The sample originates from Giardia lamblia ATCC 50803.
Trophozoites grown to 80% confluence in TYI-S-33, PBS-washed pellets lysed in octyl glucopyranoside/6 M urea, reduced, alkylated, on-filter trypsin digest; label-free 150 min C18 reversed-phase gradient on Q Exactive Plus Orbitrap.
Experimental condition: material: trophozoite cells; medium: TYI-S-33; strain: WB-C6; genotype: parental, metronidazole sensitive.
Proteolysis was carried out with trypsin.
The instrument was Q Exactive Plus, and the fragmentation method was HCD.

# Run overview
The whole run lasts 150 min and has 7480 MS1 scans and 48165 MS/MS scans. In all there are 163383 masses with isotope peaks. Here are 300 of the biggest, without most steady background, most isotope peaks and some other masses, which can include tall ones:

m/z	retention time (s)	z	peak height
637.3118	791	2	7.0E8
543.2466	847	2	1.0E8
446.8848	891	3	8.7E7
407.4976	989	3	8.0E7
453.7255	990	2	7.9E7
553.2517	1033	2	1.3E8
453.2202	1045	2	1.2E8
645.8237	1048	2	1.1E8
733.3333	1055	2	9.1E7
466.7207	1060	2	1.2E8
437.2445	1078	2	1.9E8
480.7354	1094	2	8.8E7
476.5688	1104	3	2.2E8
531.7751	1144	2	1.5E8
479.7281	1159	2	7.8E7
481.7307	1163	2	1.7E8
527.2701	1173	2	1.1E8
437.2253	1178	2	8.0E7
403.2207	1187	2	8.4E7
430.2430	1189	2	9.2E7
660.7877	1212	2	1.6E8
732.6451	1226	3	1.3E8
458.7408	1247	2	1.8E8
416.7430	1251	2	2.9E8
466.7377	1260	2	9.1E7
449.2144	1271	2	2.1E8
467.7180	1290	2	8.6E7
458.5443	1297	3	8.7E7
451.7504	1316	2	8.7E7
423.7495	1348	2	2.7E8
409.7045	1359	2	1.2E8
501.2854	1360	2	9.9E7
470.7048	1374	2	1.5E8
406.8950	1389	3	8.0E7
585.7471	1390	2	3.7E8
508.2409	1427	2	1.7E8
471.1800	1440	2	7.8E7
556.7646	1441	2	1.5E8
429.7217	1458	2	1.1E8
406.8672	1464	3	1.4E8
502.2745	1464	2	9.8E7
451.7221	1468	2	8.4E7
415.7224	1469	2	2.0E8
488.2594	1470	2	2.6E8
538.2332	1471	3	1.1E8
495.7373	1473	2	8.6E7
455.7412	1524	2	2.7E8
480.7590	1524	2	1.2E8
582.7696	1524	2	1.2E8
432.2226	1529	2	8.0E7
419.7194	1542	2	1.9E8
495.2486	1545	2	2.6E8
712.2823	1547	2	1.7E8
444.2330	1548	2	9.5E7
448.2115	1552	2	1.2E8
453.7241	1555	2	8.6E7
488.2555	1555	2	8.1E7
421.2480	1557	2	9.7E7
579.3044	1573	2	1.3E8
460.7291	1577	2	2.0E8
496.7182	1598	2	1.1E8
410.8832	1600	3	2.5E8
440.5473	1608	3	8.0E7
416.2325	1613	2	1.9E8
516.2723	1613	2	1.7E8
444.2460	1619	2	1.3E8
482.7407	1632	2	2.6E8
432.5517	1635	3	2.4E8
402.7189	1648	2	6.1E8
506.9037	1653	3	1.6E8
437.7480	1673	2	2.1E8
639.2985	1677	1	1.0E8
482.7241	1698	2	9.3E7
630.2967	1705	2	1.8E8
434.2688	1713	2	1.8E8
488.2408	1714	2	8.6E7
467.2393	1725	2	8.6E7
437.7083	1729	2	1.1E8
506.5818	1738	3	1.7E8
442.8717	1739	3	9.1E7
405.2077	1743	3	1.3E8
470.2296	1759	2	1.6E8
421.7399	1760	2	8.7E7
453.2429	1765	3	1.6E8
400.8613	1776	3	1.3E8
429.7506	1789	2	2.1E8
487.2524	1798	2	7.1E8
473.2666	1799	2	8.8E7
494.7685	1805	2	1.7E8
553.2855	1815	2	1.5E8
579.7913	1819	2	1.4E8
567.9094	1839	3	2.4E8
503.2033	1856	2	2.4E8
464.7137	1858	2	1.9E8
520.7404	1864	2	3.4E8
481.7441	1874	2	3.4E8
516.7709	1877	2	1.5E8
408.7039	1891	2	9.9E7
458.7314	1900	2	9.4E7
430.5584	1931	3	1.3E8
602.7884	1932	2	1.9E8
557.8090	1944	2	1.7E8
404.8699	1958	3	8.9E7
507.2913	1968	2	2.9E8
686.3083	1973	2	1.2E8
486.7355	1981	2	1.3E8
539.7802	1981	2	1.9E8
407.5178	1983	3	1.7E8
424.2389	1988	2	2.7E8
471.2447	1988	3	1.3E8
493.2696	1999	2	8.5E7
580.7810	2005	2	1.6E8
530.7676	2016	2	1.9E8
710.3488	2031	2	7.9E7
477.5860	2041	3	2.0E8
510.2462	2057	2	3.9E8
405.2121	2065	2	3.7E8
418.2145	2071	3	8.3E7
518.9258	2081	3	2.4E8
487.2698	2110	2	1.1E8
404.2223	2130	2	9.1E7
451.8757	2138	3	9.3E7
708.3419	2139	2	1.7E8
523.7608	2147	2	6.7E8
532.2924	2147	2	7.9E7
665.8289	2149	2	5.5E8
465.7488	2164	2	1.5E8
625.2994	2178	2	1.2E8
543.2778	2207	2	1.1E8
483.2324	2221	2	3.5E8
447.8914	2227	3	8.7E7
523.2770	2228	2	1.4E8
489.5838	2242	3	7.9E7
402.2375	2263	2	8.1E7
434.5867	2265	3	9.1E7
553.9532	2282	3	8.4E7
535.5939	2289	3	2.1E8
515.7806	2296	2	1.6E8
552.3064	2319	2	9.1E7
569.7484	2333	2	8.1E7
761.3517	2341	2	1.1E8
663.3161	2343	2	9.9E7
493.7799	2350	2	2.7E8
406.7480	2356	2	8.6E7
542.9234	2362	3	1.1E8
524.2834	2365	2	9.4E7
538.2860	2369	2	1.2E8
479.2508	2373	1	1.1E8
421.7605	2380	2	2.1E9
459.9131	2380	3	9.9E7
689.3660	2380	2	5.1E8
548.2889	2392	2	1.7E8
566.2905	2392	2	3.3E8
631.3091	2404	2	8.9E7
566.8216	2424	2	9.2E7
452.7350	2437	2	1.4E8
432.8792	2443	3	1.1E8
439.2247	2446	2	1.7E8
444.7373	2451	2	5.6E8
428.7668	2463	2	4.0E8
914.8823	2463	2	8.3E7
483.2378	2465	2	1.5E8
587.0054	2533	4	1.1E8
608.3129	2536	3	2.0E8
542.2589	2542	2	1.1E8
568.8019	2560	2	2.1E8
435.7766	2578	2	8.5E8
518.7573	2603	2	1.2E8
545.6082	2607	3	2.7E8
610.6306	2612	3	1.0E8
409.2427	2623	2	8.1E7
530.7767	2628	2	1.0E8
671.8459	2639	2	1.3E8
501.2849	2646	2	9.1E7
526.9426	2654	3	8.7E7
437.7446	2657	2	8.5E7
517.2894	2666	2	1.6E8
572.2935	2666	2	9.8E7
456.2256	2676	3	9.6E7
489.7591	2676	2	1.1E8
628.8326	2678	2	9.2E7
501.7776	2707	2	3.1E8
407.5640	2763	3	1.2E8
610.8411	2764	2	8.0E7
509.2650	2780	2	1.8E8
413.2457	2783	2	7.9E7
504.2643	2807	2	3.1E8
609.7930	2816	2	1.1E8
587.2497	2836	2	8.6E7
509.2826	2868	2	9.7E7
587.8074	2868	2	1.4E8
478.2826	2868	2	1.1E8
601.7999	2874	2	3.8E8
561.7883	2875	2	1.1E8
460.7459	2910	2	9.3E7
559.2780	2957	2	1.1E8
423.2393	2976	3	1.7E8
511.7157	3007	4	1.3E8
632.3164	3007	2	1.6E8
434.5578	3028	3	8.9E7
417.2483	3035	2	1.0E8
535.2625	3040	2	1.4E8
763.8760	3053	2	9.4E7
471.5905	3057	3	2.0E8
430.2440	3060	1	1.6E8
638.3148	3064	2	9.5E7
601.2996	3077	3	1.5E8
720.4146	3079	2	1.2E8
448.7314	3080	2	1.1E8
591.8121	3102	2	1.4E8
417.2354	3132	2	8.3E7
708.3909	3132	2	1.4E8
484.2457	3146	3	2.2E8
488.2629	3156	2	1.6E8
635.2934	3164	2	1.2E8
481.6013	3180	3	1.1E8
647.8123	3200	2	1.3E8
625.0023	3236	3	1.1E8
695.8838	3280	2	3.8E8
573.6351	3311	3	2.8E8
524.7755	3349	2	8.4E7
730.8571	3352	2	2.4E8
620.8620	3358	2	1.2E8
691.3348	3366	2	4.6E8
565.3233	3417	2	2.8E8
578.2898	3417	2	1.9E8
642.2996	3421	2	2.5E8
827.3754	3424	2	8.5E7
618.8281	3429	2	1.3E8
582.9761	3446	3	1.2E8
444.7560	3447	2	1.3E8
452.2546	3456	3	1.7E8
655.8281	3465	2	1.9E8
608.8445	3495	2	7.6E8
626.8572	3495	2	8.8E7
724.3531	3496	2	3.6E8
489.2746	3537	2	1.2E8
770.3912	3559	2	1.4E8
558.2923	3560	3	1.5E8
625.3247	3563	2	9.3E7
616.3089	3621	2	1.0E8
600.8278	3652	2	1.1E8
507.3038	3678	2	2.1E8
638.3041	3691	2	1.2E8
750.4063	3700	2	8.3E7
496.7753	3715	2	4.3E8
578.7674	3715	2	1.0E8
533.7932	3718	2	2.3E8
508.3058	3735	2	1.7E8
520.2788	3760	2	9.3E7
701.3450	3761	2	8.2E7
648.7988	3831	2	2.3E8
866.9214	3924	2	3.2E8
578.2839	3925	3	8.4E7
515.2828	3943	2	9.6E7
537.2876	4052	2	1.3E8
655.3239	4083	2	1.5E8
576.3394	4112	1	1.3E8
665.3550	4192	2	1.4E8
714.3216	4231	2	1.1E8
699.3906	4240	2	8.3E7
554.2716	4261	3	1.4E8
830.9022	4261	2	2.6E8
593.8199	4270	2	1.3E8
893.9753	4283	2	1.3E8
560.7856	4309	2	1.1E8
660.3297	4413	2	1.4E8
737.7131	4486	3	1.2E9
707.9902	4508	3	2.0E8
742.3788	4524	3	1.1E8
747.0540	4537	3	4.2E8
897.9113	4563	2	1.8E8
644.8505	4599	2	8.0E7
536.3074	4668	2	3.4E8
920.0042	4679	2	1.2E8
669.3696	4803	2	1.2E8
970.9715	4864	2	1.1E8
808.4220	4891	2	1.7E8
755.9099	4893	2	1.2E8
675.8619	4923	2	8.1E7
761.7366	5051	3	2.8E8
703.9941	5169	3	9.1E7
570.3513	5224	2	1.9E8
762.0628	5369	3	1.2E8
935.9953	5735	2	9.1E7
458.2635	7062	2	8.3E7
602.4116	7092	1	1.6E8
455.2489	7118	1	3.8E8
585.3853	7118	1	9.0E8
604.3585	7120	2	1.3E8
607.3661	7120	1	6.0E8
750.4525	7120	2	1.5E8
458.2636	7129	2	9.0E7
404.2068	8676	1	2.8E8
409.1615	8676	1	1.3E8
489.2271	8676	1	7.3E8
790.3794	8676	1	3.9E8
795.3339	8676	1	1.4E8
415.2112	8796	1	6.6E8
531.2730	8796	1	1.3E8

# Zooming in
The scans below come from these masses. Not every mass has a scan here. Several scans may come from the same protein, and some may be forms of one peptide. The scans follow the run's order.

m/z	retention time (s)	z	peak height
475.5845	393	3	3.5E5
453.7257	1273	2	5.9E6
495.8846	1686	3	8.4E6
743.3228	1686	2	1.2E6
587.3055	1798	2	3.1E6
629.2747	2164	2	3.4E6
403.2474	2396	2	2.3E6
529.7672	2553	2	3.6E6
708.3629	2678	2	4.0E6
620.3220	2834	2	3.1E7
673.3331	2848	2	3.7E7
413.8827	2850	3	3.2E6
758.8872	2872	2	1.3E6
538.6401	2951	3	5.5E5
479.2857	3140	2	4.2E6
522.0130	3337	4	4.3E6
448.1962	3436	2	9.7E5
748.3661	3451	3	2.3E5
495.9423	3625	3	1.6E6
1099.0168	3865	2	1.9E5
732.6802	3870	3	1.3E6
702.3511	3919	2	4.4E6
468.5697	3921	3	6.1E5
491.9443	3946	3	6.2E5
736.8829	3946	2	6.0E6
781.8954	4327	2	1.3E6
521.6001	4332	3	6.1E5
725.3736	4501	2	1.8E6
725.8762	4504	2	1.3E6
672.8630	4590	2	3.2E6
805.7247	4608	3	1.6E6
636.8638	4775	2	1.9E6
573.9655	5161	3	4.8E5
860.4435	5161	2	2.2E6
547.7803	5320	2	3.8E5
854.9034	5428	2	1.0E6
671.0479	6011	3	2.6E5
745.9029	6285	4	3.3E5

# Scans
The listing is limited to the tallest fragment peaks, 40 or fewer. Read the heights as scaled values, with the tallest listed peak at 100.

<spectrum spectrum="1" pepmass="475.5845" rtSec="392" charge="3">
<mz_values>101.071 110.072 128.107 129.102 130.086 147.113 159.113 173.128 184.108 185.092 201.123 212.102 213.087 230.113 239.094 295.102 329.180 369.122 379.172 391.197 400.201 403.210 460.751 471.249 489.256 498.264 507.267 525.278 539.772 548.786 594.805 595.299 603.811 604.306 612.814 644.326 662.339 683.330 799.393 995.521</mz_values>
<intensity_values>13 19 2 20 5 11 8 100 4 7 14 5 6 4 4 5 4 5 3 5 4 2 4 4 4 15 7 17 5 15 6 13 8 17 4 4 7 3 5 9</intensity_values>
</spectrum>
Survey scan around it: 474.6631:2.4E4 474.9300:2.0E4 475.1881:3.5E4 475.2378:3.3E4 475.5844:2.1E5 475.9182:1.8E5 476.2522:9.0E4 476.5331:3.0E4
Fragment ions:
* 147.113 = y1
* 525.278 = y5
* 662.339 = y6
* 799.393 = y7
* 400.201 = y7++
* 995.521 = y9
* 498.264 = y9++
* 548.786 = y10++
* 612.814 = y11++
* 201.123 = b2
* 329.180 = b3
* 129.102 = y1-H2O
* 130.086 = y1-NH3
* 507.267 = y5-H2O
* 644.326 = y6-H2O
* 391.197 = y7-H2O++
* 489.256 = y9-H2O++
* 539.772 = y10-H2O++
* 603.811 = y11-H2O++
* 604.306 = y11-NH3++
* 173.128 = a2
* 185.092 = int PS
* 212.102 = int QT-H2O
* 230.113 = int QT
* 379.172 = int HPSG
* 471.249 = int PVHH
* 101.071 = imm Q
* 110.072 = imm H
Match: SIQTPVHHPSGHK (prob. 99%)

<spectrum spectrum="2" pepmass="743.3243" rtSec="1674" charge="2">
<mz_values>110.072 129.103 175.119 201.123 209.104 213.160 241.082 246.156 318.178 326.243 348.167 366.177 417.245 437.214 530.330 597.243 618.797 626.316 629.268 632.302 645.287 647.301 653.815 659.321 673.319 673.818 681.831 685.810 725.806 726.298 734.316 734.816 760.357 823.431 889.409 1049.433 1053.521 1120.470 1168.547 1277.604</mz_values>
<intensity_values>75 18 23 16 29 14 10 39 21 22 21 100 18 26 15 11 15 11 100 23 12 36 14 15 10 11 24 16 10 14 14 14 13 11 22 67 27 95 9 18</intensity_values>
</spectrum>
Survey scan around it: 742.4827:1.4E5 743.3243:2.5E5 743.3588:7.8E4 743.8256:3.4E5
Fragment ions:
* 175.119 = y1
* 246.156 = y2
* 632.302 = y6
* 760.357 = y7
* 889.409 = y8
* 1049.433 = y9
* 1120.470 = y10
* 629.268 = y11++
* 685.810 = y12++
* 366.177 = b3
* 437.214 = b4
* 597.243 = b5
* 348.167 = b3-H2O
* 201.123 = a2
* 734.316 = precursor-H2O++
* 734.816 = precursor-NH3++
* 209.104 = int HA
* 110.072 = imm H
Match: DLHAC(cam)EQGAEEAR (prob. 99%)

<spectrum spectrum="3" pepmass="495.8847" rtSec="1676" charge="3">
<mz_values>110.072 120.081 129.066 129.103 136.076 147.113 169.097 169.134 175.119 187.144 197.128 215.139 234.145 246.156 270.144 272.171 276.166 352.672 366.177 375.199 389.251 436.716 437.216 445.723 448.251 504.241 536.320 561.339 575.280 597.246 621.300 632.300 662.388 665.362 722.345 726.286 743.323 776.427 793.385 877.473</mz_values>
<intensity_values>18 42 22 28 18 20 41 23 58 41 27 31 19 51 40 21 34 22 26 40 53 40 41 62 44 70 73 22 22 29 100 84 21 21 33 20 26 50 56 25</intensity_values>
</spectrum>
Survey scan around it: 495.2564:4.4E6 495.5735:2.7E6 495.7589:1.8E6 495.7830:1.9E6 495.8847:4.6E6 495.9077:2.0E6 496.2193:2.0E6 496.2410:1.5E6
The same neutral mass as scan 2, in a different charge state and at about the same time. Recurring here: that scan's b3, b4, b5, y1, y2 and y6.
Fragment ions:
* 175.119 = y1
* 246.156 = y2
* 375.199 = y3
* 504.241 = y4
* 575.280 = y5
* 632.300 = y6
* 366.177 = b3
* 437.216 = b4
* 597.246 = b5
* 726.286 = b6
* 743.323 = precursor++
* 110.072 = imm H
Match: DLHAC(cam)EQGAEEAR (prob. 99%)

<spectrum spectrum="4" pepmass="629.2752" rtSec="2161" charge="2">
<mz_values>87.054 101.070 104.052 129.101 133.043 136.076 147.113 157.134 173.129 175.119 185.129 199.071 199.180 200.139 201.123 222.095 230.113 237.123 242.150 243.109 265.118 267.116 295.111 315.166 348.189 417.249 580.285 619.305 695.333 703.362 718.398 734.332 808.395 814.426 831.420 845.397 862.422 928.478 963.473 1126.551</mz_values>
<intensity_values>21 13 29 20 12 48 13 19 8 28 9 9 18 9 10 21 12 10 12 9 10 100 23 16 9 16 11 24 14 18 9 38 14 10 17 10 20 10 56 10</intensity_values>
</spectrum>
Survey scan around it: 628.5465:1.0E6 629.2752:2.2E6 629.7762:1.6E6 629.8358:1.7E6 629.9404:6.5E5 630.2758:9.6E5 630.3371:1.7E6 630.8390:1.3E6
Fragment ions:
* 175.119 = y1
* 417.249 = y3
* 619.305 = y5
* 734.332 = y6
* 295.111 = b2
* 267.116 = a2
* 230.113 = int TQ
* 237.123 = int YT-CO
* 265.118 = int YT
* 101.070 = imm Q
* 104.052 = imm M
* 136.076 = imm Y
Match: MYTQDSDLER (prob. 99%)

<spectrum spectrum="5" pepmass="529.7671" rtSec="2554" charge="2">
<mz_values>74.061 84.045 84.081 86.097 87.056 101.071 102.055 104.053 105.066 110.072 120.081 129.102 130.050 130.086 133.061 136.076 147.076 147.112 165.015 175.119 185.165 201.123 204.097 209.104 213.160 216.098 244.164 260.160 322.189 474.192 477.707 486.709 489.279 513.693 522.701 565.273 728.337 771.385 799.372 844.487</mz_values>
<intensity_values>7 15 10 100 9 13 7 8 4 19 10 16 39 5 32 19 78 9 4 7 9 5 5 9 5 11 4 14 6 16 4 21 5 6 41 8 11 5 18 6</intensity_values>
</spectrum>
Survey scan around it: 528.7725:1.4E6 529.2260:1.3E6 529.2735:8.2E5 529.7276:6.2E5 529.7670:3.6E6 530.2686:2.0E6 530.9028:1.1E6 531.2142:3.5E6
Fragment ions:
* 147.076 = y1
* 260.160 = y2
* 209.104 = b2
* 322.189 = b3
* 565.273 = b5
* 728.337 = b6
* 799.372 = b7
* 130.050 = y1-NH3
* 771.385 = a7
* 84.045 = imm E-H2O
* 86.097 = imm L/I
* 87.056 = imm N
* 101.071 = imm Q
* 102.055 = imm E
* 110.072 = imm H
* 136.076 = imm Y
Match: AHLNEYALQ (prob. 99%)

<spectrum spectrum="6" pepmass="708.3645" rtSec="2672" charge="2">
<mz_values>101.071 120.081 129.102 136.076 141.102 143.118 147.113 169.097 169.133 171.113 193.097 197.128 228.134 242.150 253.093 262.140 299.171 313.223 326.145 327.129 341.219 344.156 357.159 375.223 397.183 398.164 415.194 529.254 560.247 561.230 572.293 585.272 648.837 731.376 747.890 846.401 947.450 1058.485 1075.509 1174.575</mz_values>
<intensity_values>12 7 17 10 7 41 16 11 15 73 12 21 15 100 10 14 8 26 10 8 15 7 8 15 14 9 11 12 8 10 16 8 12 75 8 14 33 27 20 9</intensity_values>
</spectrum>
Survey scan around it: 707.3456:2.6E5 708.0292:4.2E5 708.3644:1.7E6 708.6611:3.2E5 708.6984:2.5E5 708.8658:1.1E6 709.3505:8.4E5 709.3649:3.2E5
Fragment ions:
* 147.113 = y1
* 262.140 = y2
* 375.223 = y3
* 731.376 = y6
* 846.401 = y7
* 947.450 = y8
* 1075.509 = y9
* 1174.575 = y10
* 171.113 = b2
* 242.150 = b3
* 341.219 = b4
* 129.102 = y1-H2O
* 415.194 = y7-NH3++
* 1058.485 = y9-NH3
* 529.254 = y9-H2O++
* 143.118 = a2
* 313.223 = a4
* 228.134 = int VQ
* 299.171 = int AVQ
* 357.159 = int PC(cam)V
* 585.272 = int PC(cam)VID
* 101.071 = imm Q
Match: VAAVQTDPC(cam)VIDK (prob. 99%)

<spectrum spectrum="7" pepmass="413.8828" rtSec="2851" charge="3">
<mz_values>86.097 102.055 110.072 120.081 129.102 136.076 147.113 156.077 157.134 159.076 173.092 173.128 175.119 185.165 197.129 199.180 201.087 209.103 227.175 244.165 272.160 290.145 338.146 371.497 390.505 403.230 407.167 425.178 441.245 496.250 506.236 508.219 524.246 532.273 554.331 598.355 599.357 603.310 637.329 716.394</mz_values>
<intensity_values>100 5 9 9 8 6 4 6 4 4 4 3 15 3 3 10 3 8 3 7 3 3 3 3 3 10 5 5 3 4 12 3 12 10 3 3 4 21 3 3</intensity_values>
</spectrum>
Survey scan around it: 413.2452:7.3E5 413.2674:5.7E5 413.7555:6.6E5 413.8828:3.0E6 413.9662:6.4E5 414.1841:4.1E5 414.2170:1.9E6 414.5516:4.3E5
Fragment ions:
* 175.119 = y1
* 290.145 = y2
* 403.230 = y3
* 532.273 = y4
* 603.310 = y5
* 716.394 = y6
* 209.103 = b2
* 338.146 = b3
* 425.178 = b4
* 524.246 = b5
* 637.329 = b6
* 407.167 = b4-H2O
* 506.236 = b5-H2O
* 496.250 = a5
* 173.092 = int AE-CO
* 201.087 = int AE
* 86.097 = imm L/I
* 102.055 = imm E
* 110.072 = imm H
Match: HAESVIAELDR (prob. 99%)

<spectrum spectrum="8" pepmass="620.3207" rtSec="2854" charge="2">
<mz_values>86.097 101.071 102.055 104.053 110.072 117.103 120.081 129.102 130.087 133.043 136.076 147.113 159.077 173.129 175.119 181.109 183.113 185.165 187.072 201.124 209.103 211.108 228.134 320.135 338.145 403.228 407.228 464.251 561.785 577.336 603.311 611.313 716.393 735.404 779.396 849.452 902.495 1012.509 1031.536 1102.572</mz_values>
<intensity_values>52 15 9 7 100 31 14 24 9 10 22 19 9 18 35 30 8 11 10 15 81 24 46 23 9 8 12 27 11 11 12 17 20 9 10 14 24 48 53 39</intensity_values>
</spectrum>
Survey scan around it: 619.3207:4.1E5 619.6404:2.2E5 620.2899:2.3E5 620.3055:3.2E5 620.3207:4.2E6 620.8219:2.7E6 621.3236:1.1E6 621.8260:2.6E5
Same neutral mass as scan 7, in a different charge state and at about the same time. Recurring here: scan 7's b2, b3, y1, y3, y5 and y6.
Fragment ions:
* 175.119 = y1
* 403.228 = y3
* 603.311 = y5
* 716.393 = y6
* 902.495 = y8
* 1031.536 = y9
* 1102.572 = y10
* 209.103 = b2
* 338.145 = b3
* 320.135 = b3-H2O
* 181.109 = a2
* 611.313 = precursor-H2O++
* 86.097 = imm L/I
* 102.055 = imm E
* 110.072 = imm H
Match: HAESVIAELDR (prob. 98%)
Another precursor seems to contribute: VQYNSALGPYK, 2+, precursor 620.32. Ions: y1 147.113, b2 228.134, y3 407.228, y4 464.251, y5 577.336, y7 735.404, y9 1012.509

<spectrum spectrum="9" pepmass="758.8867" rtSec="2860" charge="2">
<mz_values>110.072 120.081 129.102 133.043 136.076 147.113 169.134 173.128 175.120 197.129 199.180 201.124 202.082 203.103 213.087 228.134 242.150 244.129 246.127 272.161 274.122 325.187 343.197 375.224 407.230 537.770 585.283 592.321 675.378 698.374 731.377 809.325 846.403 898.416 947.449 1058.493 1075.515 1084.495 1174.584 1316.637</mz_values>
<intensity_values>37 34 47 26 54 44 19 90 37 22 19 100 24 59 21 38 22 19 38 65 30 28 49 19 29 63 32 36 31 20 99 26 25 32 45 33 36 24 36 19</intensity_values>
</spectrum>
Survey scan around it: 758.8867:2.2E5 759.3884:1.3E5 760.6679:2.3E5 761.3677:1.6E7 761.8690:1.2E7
Against scan 6, the neutral mass is about 101.04 Da heavier. Recurring here: that scan's y1, y3, y6, y7, y8, y9 and y10. Shifted by that mass: that scan's b2 to 272.161 (b3 here), b3 to 343.197 (b4 here).
Fragment ions:
* 147.113 = y1
* 375.224 = y3
* 731.377 = y6
* 846.403 = y7
* 947.449 = y8
* 1075.515 = y9
* 1174.584 = y10
* 201.124 = b2
* 272.161 = b3
* 343.197 = b4
* 129.102 = y1-H2O
* 244.129 = y2-H2O
* 1058.493 = y9-NH3
* 325.187 = b4-H2O
* 173.128 = a2
* 213.087 = int DP
* 228.134 = int VQ
* 242.150 = int VAA
* 133.043 = imm C(cam)
Match: TVAAVQTDPC(cam)VIDK (prob. 99%)

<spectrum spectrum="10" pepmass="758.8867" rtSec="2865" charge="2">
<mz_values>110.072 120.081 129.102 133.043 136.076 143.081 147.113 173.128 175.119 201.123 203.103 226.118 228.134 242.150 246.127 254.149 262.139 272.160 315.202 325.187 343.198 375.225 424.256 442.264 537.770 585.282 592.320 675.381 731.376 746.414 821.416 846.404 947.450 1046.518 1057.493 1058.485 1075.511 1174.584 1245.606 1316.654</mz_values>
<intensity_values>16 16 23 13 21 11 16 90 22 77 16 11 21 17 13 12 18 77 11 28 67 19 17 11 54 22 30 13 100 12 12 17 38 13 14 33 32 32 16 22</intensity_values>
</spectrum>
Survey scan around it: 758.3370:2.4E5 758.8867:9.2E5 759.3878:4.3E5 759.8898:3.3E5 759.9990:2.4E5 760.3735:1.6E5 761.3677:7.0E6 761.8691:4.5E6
The same precursor as scan 9 and at about the same time. Shared peaks include that scan's b4, y1, y3, y6, y7, y8, y9 and y10.
Fragment ions:
* 147.113 = y1
* 262.139 = y2
* 375.225 = y3
* 731.376 = y6
* 846.404 = y7
* 947.450 = y8
* 1075.511 = y9
* 1174.584 = y10
* 1245.606 = y11
* 1316.654 = y12
* 201.123 = b2
* 272.160 = b3
* 343.198 = b4
* 442.264 = b5
* 129.102 = y1-H2O
* 1057.493 = y9-H2O
* 1058.485 = y9-NH3
* 254.149 = b3-H2O
* 325.187 = b4-H2O
* 424.256 = b5-H2O
* 173.128 = a2
* 315.202 = a4
* 143.081 = int AA
* 228.134 = int VQ
* 242.150 = int VAA
* 133.043 = imm C(cam)
Match: TVAAVQTDPC(cam)VIDK (prob. 99%)

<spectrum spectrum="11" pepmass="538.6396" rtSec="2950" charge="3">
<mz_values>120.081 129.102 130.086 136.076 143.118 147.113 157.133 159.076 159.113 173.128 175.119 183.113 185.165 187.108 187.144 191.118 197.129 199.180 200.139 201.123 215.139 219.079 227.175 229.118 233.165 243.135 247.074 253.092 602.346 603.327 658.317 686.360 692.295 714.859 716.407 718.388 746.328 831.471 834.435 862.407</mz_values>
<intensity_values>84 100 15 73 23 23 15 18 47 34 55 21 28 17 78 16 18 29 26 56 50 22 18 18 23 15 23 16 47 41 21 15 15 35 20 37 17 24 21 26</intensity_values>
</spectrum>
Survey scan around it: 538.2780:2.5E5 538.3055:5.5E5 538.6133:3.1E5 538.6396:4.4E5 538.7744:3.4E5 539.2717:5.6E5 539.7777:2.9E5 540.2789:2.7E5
Fragment ions:
* 175.119 = y1
* 603.327 = y5
* 716.407 = y6
* 686.360 = y12++
Match: KLLGLDQELNDAKR via the M+1 peak (prob. 85%) or something unlisted (prob. 15%)

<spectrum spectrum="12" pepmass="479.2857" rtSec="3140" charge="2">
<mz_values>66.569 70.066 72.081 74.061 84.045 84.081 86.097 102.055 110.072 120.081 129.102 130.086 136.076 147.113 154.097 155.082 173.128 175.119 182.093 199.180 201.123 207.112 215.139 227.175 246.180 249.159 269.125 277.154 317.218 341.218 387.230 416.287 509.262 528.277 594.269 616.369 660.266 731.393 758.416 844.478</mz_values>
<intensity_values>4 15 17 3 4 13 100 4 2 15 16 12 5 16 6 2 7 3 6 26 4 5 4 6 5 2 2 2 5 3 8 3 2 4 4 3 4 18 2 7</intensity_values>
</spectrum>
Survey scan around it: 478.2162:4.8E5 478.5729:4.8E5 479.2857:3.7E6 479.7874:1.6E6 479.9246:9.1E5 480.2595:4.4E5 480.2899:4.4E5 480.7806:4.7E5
Fragment ions:
* 147.113 = y1
* 317.218 = y3
* 416.287 = y4
* 616.369 = y6
* 731.393 = y7
* 844.478 = y8
* 227.175 = b2
* 129.102 = y1-H2O
* 130.086 = y1-NH3
* 199.180 = a2
* 72.081 = imm V
* 84.045 = imm E-H2O
* 84.081 = imm K-NH3
* 86.097 = imm L/I
* 102.055 = imm E
Match: ILDAEVGLK (prob. 99%)

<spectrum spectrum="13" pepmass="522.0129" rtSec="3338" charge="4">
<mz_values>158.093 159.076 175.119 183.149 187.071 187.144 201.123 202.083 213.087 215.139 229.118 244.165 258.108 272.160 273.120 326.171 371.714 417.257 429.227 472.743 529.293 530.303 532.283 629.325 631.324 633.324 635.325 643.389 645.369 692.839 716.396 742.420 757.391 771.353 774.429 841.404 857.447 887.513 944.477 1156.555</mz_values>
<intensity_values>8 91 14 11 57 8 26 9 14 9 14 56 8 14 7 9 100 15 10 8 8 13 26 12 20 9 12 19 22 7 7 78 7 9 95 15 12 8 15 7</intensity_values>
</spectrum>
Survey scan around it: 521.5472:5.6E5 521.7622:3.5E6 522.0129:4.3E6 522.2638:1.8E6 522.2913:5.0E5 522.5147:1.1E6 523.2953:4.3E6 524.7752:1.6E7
Fragment ions:
* 175.119 = y1
* 417.257 = y3
* 532.283 = y4
* 645.369 = y5
* 742.420 = y6
* 371.714 = y6++
* 857.447 = y7
* 429.227 = y7++
* 944.477 = y8
* 472.743 = y8++
* 635.325 = y11++
* 692.839 = y12++
* 633.324 = y17+++
* 187.071 = b2
* 258.108 = b3
* 158.093 = y1-NH3
* 159.076 = a2
* 201.123 = int LS
* 202.083 = int SN
* 213.087 = int DP
* 229.118 = int DL
* 273.120 = int ASN
* 326.171 = int PDL
Match: DAASNLKDPDLSDPLDNKR via the M+1 peak (prob. 99%)

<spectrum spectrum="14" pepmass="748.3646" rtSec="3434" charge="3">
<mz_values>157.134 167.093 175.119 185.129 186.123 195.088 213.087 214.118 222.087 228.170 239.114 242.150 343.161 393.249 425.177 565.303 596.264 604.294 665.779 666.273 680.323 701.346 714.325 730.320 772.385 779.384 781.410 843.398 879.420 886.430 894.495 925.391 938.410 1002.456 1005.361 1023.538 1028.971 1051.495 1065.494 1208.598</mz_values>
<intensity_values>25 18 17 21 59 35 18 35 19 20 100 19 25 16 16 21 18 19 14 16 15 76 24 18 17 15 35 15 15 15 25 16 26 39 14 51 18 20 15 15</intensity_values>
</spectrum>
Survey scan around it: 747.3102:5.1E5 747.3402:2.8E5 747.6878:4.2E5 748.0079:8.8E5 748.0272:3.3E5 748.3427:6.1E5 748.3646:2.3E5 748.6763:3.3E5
Fragment ions:
* 175.119 = y1
* 1028.971 = y19++
* 185.129 = b2
* 242.150 = b3
* 157.134 = a2
Match: LAGENAESAMEAHNTNEIALR via the M+2 peak (prob. 40%) or something unlisted (prob. 60%)

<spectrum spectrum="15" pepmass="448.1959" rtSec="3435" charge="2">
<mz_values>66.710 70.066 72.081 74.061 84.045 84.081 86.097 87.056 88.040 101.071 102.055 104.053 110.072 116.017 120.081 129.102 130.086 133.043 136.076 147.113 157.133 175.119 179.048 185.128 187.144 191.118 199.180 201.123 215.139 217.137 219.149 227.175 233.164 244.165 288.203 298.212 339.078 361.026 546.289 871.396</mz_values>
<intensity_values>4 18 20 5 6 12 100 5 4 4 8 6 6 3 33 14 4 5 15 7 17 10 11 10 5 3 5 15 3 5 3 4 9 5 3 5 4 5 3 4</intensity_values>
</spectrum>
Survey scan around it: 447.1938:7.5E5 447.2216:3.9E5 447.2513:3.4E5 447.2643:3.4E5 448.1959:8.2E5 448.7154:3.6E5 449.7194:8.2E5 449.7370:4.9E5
Fragment ions:
* 179.048 = y1
* 339.078 = y2
* 185.128 = b2
* 298.212 = b3
* 157.133 = a2
* 84.045 = imm Q-NH3
* 86.097 = imm L/I
* 101.071 = imm Q
* 104.053 = imm M
* 133.043 = imm C(cam)
Match: ALLMQC(cam)C(cam) (prob. 30%) or something unlisted (prob. 70%)

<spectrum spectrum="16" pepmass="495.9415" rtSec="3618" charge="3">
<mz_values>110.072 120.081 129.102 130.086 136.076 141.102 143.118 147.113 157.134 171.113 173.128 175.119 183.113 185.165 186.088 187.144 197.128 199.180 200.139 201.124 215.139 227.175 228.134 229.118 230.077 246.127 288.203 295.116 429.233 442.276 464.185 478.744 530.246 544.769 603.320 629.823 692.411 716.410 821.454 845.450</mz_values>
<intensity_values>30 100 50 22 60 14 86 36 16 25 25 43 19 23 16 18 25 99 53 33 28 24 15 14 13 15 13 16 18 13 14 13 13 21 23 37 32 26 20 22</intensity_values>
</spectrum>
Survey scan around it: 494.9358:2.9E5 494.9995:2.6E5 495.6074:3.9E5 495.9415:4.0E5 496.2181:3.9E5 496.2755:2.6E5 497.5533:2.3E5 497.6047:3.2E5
Fragment ions:
* 175.119 = y1
* 603.320 = y5
* 716.410 = y6
* 845.450 = y7
* 544.769 = y9++
* 629.823 = y11++
* 227.175 = b2
* 478.744 = y8-NH3++
* 199.180 = a2
Match: LLGLDQELNDAKR via the M+1 peak (prob. 99%)

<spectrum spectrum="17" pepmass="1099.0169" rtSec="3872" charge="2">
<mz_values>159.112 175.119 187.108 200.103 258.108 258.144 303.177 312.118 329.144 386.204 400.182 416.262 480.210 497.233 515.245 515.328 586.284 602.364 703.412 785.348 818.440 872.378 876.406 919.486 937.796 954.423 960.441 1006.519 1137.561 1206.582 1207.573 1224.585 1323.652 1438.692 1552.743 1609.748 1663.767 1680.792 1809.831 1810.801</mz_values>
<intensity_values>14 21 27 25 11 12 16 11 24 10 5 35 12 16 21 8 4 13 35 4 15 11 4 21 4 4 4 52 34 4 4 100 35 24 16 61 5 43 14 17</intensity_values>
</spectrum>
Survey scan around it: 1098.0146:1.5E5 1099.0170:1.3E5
Fragment ions:
* 175.119 = y1
* 303.177 = y2
* 416.262 = y3
* 515.328 = y4
* 602.364 = y5
* 703.412 = y6
* 818.440 = y7
* 919.486 = y8
* 1006.519 = y9
* 1137.561 = y10
* 1224.585 = y11
* 1323.652 = y12
* 1438.692 = y13
* 1552.743 = y14
* 1609.748 = y15
* 1680.792 = y16
* 1809.831 = y17
* 187.108 = b2
* 258.144 = b3
* 386.204 = b4
* 515.245 = b5
* 586.284 = b6
* 872.378 = b9
* 1206.582 = y11-H2O
* 1207.573 = y11-NH3
* 1663.767 = y16-NH3
* 960.441 = y18-H2O++
* 497.233 = b5-H2O
* 954.423 = b10-NH3
* 159.112 = a2
* 200.103 = int AQ
* 258.108 = int QE
* 329.144 = int AQE
* 400.182 = int AQEA
Match: SVAQEAGNDVSMSTDTSVLQR via the M+2 peak (prob. 99%)

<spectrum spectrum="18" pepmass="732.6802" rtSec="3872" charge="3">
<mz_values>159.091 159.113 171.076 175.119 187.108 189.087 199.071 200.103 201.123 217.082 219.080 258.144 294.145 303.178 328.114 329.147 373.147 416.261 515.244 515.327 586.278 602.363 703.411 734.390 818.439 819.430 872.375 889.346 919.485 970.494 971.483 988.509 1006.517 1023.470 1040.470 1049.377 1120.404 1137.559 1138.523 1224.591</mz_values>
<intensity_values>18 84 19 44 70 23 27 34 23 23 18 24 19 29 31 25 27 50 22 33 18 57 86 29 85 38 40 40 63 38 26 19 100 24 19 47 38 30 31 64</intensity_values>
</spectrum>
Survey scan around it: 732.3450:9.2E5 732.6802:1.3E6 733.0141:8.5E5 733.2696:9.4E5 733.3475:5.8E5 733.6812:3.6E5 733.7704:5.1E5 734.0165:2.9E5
Fragment ions:
* 175.119 = y1
* 303.178 = y2
* 416.261 = y3
* 515.327 = y4
* 602.363 = y5
* 703.411 = y6
* 818.439 = y7
* 919.485 = y8
* 1006.517 = y9
* 1137.559 = y10
* 1224.591 = y11
* 187.108 = b2
* 258.144 = b3
* 515.244 = b5
* 586.278 = b6
* 872.375 = b9
* 988.509 = y9-H2O
* 1040.470 = b11-H2O
* 159.113 = a2
* 171.076 = int ST-H2O
* 189.087 = int ST
* 199.071 = int TD-H2O
* 200.103 = int AQ
* 217.082 = int TD
* 219.080 = int SM
* 329.147 = int AQE
Match: SVAQEAGNDVSMSTDTSVLQR via the M+1 peak (prob. 99%)

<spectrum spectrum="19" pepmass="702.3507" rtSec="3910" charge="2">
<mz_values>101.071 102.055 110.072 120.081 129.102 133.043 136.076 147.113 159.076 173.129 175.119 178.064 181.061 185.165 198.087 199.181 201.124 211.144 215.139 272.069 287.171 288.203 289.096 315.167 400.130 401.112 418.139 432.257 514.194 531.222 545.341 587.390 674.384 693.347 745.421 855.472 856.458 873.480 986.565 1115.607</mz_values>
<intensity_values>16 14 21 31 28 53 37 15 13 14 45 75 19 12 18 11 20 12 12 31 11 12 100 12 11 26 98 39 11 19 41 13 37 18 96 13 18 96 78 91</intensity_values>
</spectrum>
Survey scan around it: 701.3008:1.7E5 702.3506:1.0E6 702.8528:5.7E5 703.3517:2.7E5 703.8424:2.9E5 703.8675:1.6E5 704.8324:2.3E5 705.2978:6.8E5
Fragment ions:
* 175.119 = y1
* 288.203 = y2
* 432.257 = y4
* 545.341 = y5
* 674.384 = y6
* 745.421 = y7
* 873.480 = y8
* 986.565 = y9
* 1115.607 = y10
* 289.096 = b2
* 418.139 = b3
* 531.222 = b4
* 855.472 = y8-H2O
* 856.458 = y8-NH3
* 272.069 = b2-NH3
* 400.130 = b3-H2O
* 401.112 = b3-NH3
* 514.194 = b4-NH3
* 133.043 = a1
* 693.347 = precursor-H2O++
* 173.129 = int SL-CO
* 201.124 = int SL
* 101.071 = imm Q
* 102.055 = imm E
Match: C(cam)QELQAELGSLR (prob. 99%)

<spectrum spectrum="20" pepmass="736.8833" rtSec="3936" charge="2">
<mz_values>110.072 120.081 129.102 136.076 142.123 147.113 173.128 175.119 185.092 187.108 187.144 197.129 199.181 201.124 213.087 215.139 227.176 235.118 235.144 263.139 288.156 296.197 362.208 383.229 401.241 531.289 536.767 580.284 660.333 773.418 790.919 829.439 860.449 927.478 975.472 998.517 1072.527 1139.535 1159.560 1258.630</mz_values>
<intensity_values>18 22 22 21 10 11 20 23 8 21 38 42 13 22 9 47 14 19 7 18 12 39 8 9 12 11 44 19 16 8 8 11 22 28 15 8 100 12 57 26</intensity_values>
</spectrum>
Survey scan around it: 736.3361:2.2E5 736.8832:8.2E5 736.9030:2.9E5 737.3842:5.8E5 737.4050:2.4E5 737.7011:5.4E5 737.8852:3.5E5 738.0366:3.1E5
Fragment ions:
* 175.119 = y1
* 531.289 = y4
* 660.333 = y5
* 773.418 = y6
* 860.449 = y7
* 975.472 = y8
* 1072.527 = y9
* 536.767 = y9++
* 1159.560 = y10
* 580.284 = y10++
* 1258.630 = y11
* 215.139 = b2
* 401.241 = b4
* 197.129 = b2-H2O
* 296.197 = b3-H2O
* 383.229 = b4-H2O
* 187.144 = a2
* 173.128 = int TV-CO
* 185.092 = int SP
* 187.108 = int VS
* 201.124 = int TV
* 213.087 = int PD
* 288.156 = int TVS
Match: ITVSPDSLELQDR (prob. 99%)

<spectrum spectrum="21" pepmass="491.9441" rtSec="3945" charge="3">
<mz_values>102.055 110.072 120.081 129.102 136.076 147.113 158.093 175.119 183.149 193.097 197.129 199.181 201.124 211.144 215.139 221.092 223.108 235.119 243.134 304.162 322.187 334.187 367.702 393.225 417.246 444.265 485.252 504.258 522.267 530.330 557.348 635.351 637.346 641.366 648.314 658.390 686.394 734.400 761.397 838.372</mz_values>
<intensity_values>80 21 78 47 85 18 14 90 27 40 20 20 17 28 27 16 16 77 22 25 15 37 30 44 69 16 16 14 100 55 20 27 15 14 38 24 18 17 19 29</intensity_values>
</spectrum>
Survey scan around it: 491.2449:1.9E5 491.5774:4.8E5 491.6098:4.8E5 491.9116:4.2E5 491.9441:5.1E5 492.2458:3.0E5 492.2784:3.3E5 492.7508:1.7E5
Fragment ions:
* 175.119 = y1
* 304.162 = y2
* 417.246 = y3
* 530.330 = y4
* 658.390 = y5
* 444.265 = b4
* 557.348 = b5
* 686.394 = b6
* 158.093 = y1-NH3
* 641.366 = y5-NH3
* 102.055 = imm E
Match: KIAMLEEQILER via the M+1 peak (prob. 99%)

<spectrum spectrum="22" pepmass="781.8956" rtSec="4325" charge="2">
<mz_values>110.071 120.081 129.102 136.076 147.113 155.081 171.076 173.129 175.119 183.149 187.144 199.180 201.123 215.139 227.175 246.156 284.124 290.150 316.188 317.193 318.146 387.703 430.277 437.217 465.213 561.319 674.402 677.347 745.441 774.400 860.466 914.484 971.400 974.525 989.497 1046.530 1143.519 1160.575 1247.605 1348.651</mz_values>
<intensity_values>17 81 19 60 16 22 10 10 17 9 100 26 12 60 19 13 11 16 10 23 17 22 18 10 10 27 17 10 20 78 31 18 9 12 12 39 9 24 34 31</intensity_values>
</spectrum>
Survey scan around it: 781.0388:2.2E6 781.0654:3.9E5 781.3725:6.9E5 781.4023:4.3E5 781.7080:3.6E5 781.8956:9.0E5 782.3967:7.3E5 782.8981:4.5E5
Fragment ions:
* 175.119 = y1
* 246.156 = y2
* 317.193 = y3
* 430.277 = y4
* 561.319 = y5
* 674.402 = y6
* 745.441 = y7
* 860.466 = y8
* 1046.530 = y10
* 1160.575 = y11
* 1247.605 = y12
* 1348.651 = y13
* 215.139 = b2
* 316.188 = b3
* 187.144 = a2
Match: TLTSNGEDALMLAAR (prob. 99%)

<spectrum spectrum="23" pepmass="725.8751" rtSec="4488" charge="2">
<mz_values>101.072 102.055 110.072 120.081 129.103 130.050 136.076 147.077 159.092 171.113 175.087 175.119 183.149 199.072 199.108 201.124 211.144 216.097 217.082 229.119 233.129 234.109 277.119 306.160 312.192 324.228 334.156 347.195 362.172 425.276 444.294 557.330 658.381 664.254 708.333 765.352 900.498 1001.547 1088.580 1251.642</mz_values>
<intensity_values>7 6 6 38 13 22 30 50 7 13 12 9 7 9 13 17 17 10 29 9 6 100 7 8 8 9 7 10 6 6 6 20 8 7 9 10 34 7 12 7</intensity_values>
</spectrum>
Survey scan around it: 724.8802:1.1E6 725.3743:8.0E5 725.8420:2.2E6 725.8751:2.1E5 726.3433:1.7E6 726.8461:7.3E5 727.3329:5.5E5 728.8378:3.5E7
Fragment ions:
* 175.119 = y1
* 444.294 = y4
* 900.498 = y8
* 1001.547 = y9
* 1088.580 = y10
* 1251.642 = y11
* 199.108 = b2
* 362.172 = b3
* 171.113 = a2
* 312.192 = int TPL
* 136.076 = imm Y
Match: TPYSTPLMDAVVR via the M+1 peak (prob. 99%)

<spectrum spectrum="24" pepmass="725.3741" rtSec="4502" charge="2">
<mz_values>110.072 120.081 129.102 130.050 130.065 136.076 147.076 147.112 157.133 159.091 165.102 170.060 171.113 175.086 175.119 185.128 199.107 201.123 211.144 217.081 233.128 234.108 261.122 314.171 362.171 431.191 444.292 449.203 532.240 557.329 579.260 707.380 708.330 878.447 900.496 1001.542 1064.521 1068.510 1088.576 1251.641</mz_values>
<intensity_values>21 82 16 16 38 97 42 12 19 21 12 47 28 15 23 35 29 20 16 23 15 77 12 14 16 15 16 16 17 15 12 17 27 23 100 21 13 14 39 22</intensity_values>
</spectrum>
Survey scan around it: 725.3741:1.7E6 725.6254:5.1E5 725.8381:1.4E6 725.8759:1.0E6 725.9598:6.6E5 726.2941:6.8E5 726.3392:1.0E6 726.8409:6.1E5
Fragment ions:
* 175.119 = y1
* 444.292 = y4
* 900.496 = y8
* 1001.542 = y9
* 1088.576 = y10
* 1251.641 = y11
* 199.107 = b2
* 362.171 = b3
* 449.203 = b4
* 431.191 = b4-H2O
* 532.240 = b5-H2O
* 171.113 = a2
* 136.076 = imm Y
Match: TPYSTPLMDAVVR (prob. 99%)

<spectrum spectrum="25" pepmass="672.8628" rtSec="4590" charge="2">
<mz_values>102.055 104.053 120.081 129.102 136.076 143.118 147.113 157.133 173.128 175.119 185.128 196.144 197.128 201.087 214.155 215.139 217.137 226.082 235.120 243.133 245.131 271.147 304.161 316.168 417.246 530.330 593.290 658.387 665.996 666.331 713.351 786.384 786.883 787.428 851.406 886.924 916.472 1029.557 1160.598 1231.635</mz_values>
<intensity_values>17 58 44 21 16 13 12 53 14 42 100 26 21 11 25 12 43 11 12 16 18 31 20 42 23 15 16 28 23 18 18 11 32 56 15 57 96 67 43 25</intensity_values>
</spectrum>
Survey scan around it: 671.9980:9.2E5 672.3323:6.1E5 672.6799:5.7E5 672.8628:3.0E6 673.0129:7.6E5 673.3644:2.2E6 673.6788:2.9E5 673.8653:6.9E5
Fragment ions:
* 175.119 = y1
* 304.161 = y2
* 417.246 = y3
* 530.330 = y4
* 658.387 = y5
* 787.428 = y6
* 916.472 = y7
* 1029.557 = y8
* 1160.598 = y9
* 1231.635 = y10
* 185.128 = b2
* 316.168 = b3
* 157.133 = a2
* 215.139 = int LE-CO
* 217.137 = int ML-CO
* 243.133 = int LE
* 245.131 = int ML
* 102.055 = imm E
* 104.053 = imm M
Match: IAMLEEQILER (prob. 99%)

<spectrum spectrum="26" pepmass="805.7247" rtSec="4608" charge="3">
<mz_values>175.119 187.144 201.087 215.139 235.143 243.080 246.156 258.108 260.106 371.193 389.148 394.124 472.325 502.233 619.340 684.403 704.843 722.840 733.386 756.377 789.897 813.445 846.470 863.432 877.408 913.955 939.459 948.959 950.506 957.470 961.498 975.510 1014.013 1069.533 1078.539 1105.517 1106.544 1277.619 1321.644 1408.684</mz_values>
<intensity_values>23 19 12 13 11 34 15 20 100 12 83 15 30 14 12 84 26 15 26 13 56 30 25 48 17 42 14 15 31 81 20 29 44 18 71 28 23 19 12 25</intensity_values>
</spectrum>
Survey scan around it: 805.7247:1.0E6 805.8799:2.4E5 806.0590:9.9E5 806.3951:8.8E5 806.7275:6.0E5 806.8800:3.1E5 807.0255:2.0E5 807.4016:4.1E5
Fragment ions:
* 175.119 = y1
* 246.156 = y2
* 472.325 = y4
* 684.403 = y6
* 813.445 = y7
* 950.506 = y8
* 1321.644 = y11
* 1408.684 = y12
* 704.843 = y12++
* 789.897 = y14++
* 863.432 = y15++
* 913.955 = y16++
* 957.470 = y17++
* 1014.013 = y18++
* 1078.539 = y19++
* 260.106 = b2
* 389.148 = b3
* 502.233 = b4
* 948.959 = y17-NH3++
* 1069.533 = y19-H2O++
* 243.080 = b2-NH3
* 258.108 = int QE
* 371.193 = int QEL
Match: MQELSTFGLSNEQHEPDLIAR (prob. 99%)

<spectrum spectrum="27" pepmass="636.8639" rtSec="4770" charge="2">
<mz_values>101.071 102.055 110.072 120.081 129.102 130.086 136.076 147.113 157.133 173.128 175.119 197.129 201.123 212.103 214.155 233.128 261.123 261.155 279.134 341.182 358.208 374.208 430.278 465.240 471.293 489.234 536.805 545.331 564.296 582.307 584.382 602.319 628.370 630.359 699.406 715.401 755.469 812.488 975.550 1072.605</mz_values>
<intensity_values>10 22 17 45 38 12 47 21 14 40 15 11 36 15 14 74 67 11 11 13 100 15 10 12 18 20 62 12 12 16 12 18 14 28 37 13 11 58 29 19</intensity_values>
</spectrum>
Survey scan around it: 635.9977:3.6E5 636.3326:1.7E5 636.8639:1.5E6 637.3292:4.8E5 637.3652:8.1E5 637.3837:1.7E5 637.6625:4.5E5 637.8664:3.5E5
Fragment ions:
* 147.113 = y1
* 261.155 = y2
* 358.208 = y3
* 471.293 = y4
* 584.382 = y5
* 699.406 = y6
* 812.488 = y7
* 975.550 = y8
* 1072.605 = y9
* 536.805 = y9++
* 201.123 = b2
* 129.102 = y1-H2O
* 130.086 = y1-NH3
* 341.182 = y3-NH3
* 173.128 = a2
* 212.103 = int PN
* 233.128 = int PY-CO
* 261.123 = int PY
* 374.208 = int PYI
* 489.234 = int PYID
* 602.319 = int PYIDL
* 715.401 = int PYIDLL
* 136.076 = imm Y
Match: LSPYIDLLPNK (prob. 99%)

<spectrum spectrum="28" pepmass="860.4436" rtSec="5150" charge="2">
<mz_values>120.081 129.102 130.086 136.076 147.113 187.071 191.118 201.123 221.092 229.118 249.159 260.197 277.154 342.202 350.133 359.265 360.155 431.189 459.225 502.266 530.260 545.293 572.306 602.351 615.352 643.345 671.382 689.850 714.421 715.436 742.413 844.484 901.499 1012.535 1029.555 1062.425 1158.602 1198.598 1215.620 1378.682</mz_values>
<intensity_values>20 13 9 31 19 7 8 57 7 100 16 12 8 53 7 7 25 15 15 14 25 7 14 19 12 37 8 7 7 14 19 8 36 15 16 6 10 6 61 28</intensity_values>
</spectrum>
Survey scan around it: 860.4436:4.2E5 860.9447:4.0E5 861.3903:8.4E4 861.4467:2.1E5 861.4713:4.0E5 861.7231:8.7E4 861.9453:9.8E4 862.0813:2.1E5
Fragment ions:
* 147.113 = y1
* 260.197 = y2
* 359.265 = y3
* 602.351 = y5
* 715.436 = y6
* 844.484 = y7
* 901.499 = y8
* 1029.555 = y9
* 1158.602 = y10
* 1215.620 = y11
* 1378.682 = y12
* 689.850 = y12++
* 229.118 = b2
* 342.202 = b3
* 129.102 = y1-H2O
* 130.086 = y1-NH3
* 1012.535 = y9-NH3
* 1198.598 = y11-NH3
* 201.123 = a2
* 187.071 = int GE
* 221.092 = int YG
* 249.159 = int LY-CO
* 277.154 = int LY
* 350.133 = int YGE
* 136.076 = imm Y
Match: DILYGEQGEINEVLK (prob. 99%)

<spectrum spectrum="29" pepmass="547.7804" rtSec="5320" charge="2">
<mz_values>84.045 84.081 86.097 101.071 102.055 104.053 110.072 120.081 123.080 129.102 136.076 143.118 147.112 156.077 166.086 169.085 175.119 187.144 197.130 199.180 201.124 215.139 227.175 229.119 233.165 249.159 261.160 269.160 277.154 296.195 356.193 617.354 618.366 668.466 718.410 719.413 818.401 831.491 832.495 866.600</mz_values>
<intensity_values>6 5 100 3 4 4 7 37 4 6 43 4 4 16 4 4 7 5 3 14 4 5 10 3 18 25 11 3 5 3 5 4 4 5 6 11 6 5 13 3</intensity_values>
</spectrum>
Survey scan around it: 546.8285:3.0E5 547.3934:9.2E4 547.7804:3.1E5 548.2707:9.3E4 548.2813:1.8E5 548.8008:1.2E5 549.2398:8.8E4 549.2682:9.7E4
Fragment ions:
* 156.077 = y1
* 269.160 = y2
* 356.193 = y3
* 818.401 = y7
* 277.154 = b2
* 249.159 = a2
* 201.124 = int LS
* 229.119 = int DL
* 233.165 = int LF-CO
* 261.160 = int LF
* 86.097 = imm L/I
* 110.072 = imm H
* 120.081 = imm F
* 136.076 = imm Y
Match: YLSDLFSIH (prob. 95%)

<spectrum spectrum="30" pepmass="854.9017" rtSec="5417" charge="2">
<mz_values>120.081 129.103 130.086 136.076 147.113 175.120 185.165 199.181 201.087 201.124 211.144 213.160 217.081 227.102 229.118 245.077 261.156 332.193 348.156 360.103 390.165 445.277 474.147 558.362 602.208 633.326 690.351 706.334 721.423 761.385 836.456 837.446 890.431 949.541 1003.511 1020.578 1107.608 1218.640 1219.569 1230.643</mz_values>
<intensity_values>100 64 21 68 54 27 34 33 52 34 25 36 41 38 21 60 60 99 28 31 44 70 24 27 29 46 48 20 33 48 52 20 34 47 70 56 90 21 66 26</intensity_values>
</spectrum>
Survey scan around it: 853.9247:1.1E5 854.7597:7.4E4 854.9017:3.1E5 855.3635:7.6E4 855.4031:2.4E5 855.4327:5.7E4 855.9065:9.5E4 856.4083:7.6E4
Fragment ions:
* 147.113 = y1
* 261.156 = y2
* 332.193 = y3
* 445.277 = y4
* 558.362 = y5
* 721.423 = y6
* 836.456 = y7
* 949.541 = y8
* 1020.578 = y9
* 1107.608 = y10
* 245.077 = b2
* 360.103 = b3
* 474.147 = b4
* 602.208 = b5
* 129.103 = y1-H2O
* 130.086 = y1-NH3
* 1218.640 = y11-NH3
* 217.081 = a2
* 201.124 = int LD-CO
* 229.118 = int LD
* 136.076 = imm Y
Match: DEDNQSALDYLLANK (prob. 99%)

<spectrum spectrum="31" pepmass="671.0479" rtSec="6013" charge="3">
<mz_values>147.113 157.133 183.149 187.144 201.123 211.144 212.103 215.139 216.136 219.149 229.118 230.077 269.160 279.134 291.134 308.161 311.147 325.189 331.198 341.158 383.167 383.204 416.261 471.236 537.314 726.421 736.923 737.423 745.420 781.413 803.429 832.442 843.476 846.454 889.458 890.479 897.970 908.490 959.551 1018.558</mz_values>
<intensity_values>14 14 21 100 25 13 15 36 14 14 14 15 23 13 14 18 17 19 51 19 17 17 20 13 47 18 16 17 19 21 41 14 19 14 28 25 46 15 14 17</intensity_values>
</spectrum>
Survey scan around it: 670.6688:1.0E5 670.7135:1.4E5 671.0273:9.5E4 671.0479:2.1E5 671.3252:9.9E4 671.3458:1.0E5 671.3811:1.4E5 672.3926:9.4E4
Fragment ions:
* 147.113 = y1
* 331.198 = y3
* 803.429 = y7
* 1018.558 = y9
* 736.923 = y13++
* 843.476 = y15++
* 212.103 = b2
* 325.189 = b3
* 216.136 = y2-H2O
* 308.161 = b3-NH3
* 737.423 = y13++ iso1
Match: NPINVVELLSKPDFLPSK via the M+1 peak (prob. 90%)

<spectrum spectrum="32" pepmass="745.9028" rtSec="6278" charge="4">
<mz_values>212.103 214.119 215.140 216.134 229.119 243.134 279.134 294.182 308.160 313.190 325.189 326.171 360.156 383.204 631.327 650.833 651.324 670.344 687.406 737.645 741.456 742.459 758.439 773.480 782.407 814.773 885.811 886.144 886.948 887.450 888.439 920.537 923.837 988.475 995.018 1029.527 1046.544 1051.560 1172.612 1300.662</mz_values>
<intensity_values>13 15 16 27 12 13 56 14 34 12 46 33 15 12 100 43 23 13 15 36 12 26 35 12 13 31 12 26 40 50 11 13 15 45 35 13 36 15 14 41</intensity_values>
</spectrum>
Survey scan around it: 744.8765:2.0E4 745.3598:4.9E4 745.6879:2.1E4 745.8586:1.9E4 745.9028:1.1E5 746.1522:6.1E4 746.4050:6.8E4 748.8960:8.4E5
Fragment ions:
* 631.327 = y5
* 988.475 = y8
* 1300.662 = y11
* 650.833 = y11++
* 886.948 = y15++
* 814.773 = y21+++
* 885.811 = y23+++
* 212.103 = b2
* 325.189 = b3
* 308.160 = b3-NH3
* 313.190 = int NVV
* 360.156 = int PDF
* 670.344 = int PSKDEL
* 886.144 = y23+++ iso1
* 887.450 = y15++ iso1
Match: NPINVVELLSKPDFLPSKDELPVMER via the M+1 peak (prob. 90%)

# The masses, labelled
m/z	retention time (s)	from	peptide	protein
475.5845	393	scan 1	SIQTPVHHPSGHK	Ankyrin repeat protein 1 (A8BKY7)
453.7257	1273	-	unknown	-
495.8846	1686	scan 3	DLHAC(cam)EQGAEEAR	Ankyrin repeat protein 1 (A8BKY7)
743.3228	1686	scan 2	DLHAC(cam)EQGAEEAR	Ankyrin repeat protein 1 (A8BKY7)
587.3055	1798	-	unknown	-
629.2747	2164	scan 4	MYTQDSDLER	Ankyrin repeat protein 1 (A8BKY7)
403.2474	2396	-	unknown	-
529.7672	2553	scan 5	AHLNEYALQ	Ankyrin repeat protein 1 (A8BKY7)
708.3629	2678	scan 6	VAAVQTDPC(cam)VIDK	Ankyrin repeat protein 1 (A8BKY7)
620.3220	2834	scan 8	HAESVIAELDR	Ankyrin repeat protein 1 (A8BKY7)
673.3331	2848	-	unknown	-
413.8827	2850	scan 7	HAESVIAELDR	Ankyrin repeat protein 1 (A8BKY7)
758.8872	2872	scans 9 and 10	TVAAVQTDPC(cam)VIDK	Ankyrin repeat protein 1 (A8BKY7)
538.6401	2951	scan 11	KLLGLDQELNDAKR via the M+1 peak	Ankyrin repeat protein 1 (A8BKY7)
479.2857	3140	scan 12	ILDAEVGLK	Ankyrin repeat protein 1 (A8BKY7)
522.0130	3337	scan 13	DAASNLKDPDLSDPLDNKR via the M+1 peak	Ankyrin repeat protein 1 (A8BKY7)
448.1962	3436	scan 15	ALLMQC(cam)C(cam) (only a guess)	Ankyrin repeat protein 1 (A8BKY7), if the peptide is right
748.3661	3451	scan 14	LAGENAESAMEAHNTNEIALR via the M+2 peak (only a guess)	Ankyrin repeat protein 1 (A8BKY7), if the peptide is right
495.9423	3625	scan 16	LLGLDQELNDAKR via the M+1 peak	Ankyrin repeat protein 1 (A8BKY7)
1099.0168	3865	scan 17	SVAQEAGNDVSMSTDTSVLQR via the M+2 peak	Ankyrin repeat protein 1 (A8BKY7)
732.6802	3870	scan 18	SVAQEAGNDVSMSTDTSVLQR via the M+1 peak	Ankyrin repeat protein 1 (A8BKY7)
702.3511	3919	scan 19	C(cam)QELQAELGSLR	Ankyrin repeat protein 1 (A8BKY7)
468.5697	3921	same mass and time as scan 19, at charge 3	C(cam)QELQAELGSLR	Ankyrin repeat protein 1 (A8BKY7)
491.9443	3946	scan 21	KIAMLEEQILER via the M+1 peak	Ankyrin repeat protein 1 (A8BKY7)
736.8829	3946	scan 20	ITVSPDSLELQDR	Ankyrin repeat protein 1 (A8BKY7)
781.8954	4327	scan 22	TLTSNGEDALMLAAR	Ankyrin repeat protein 1 (A8BKY7)
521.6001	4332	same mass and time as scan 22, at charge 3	TLTSNGEDALMLAAR	Ankyrin repeat protein 1 (A8BKY7)
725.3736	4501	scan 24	TPYSTPLMDAVVR	Ankyrin repeat protein 1 (A8BKY7)
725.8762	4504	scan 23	TPYSTPLMDAVVR via the M+1 peak	Ankyrin repeat protein 1 (A8BKY7)
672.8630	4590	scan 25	IAMLEEQILER	Ankyrin repeat protein 1 (A8BKY7)
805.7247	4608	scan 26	MQELSTFGLSNEQHEPDLIAR	Ankyrin repeat protein 1 (A8BKY7)
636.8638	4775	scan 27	LSPYIDLLPNK	Ankyrin repeat protein 1 (A8BKY7)
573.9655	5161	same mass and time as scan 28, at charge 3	DILYGEQGEINEVLK	Ankyrin repeat protein 1 (A8BKY7)
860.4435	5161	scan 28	DILYGEQGEINEVLK	Ankyrin repeat protein 1 (A8BKY7)
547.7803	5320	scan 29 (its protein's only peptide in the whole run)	YLSDLFSIH	Uncharacterized protein (D3KGB9) (rests on one peptide)
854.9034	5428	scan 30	DEDNQSALDYLLANK	Ankyrin repeat protein 1 (A8BKY7)
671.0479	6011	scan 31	NPINVVELLSKPDFLPSK via the M+1 peak	Ankyrin repeat protein 1 (A8BKY7)
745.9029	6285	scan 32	NPINVVELLSKPDFLPSKDELPVMER via the M+1 peak	Ankyrin repeat protein 1 (A8BKY7)

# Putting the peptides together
- Scans 1, 2, 3, 4, 5, 6, 7, 8, 9, 10, 11, 12, 13, 16, 17, 18, 19, 20, 21, 22, 23, 24, 25, 26, 27, 28, 30, 31 and 32: 24 peptides of Ankyrin repeat protein 1 (GL50803_00113622, A8BKY7). These scans cover residues 90-104, 114-124, 279-299, 307-318, 325-333, 445-470, 562-582, 631-640, 686-719, 743-755, 776-788, 899-923, 931-944, 1004-1015, 1246-1258, 1394-1402, 1431-1443 and 1471-1485 of its 1504 residues. Scans 14 and 15 may belong here too.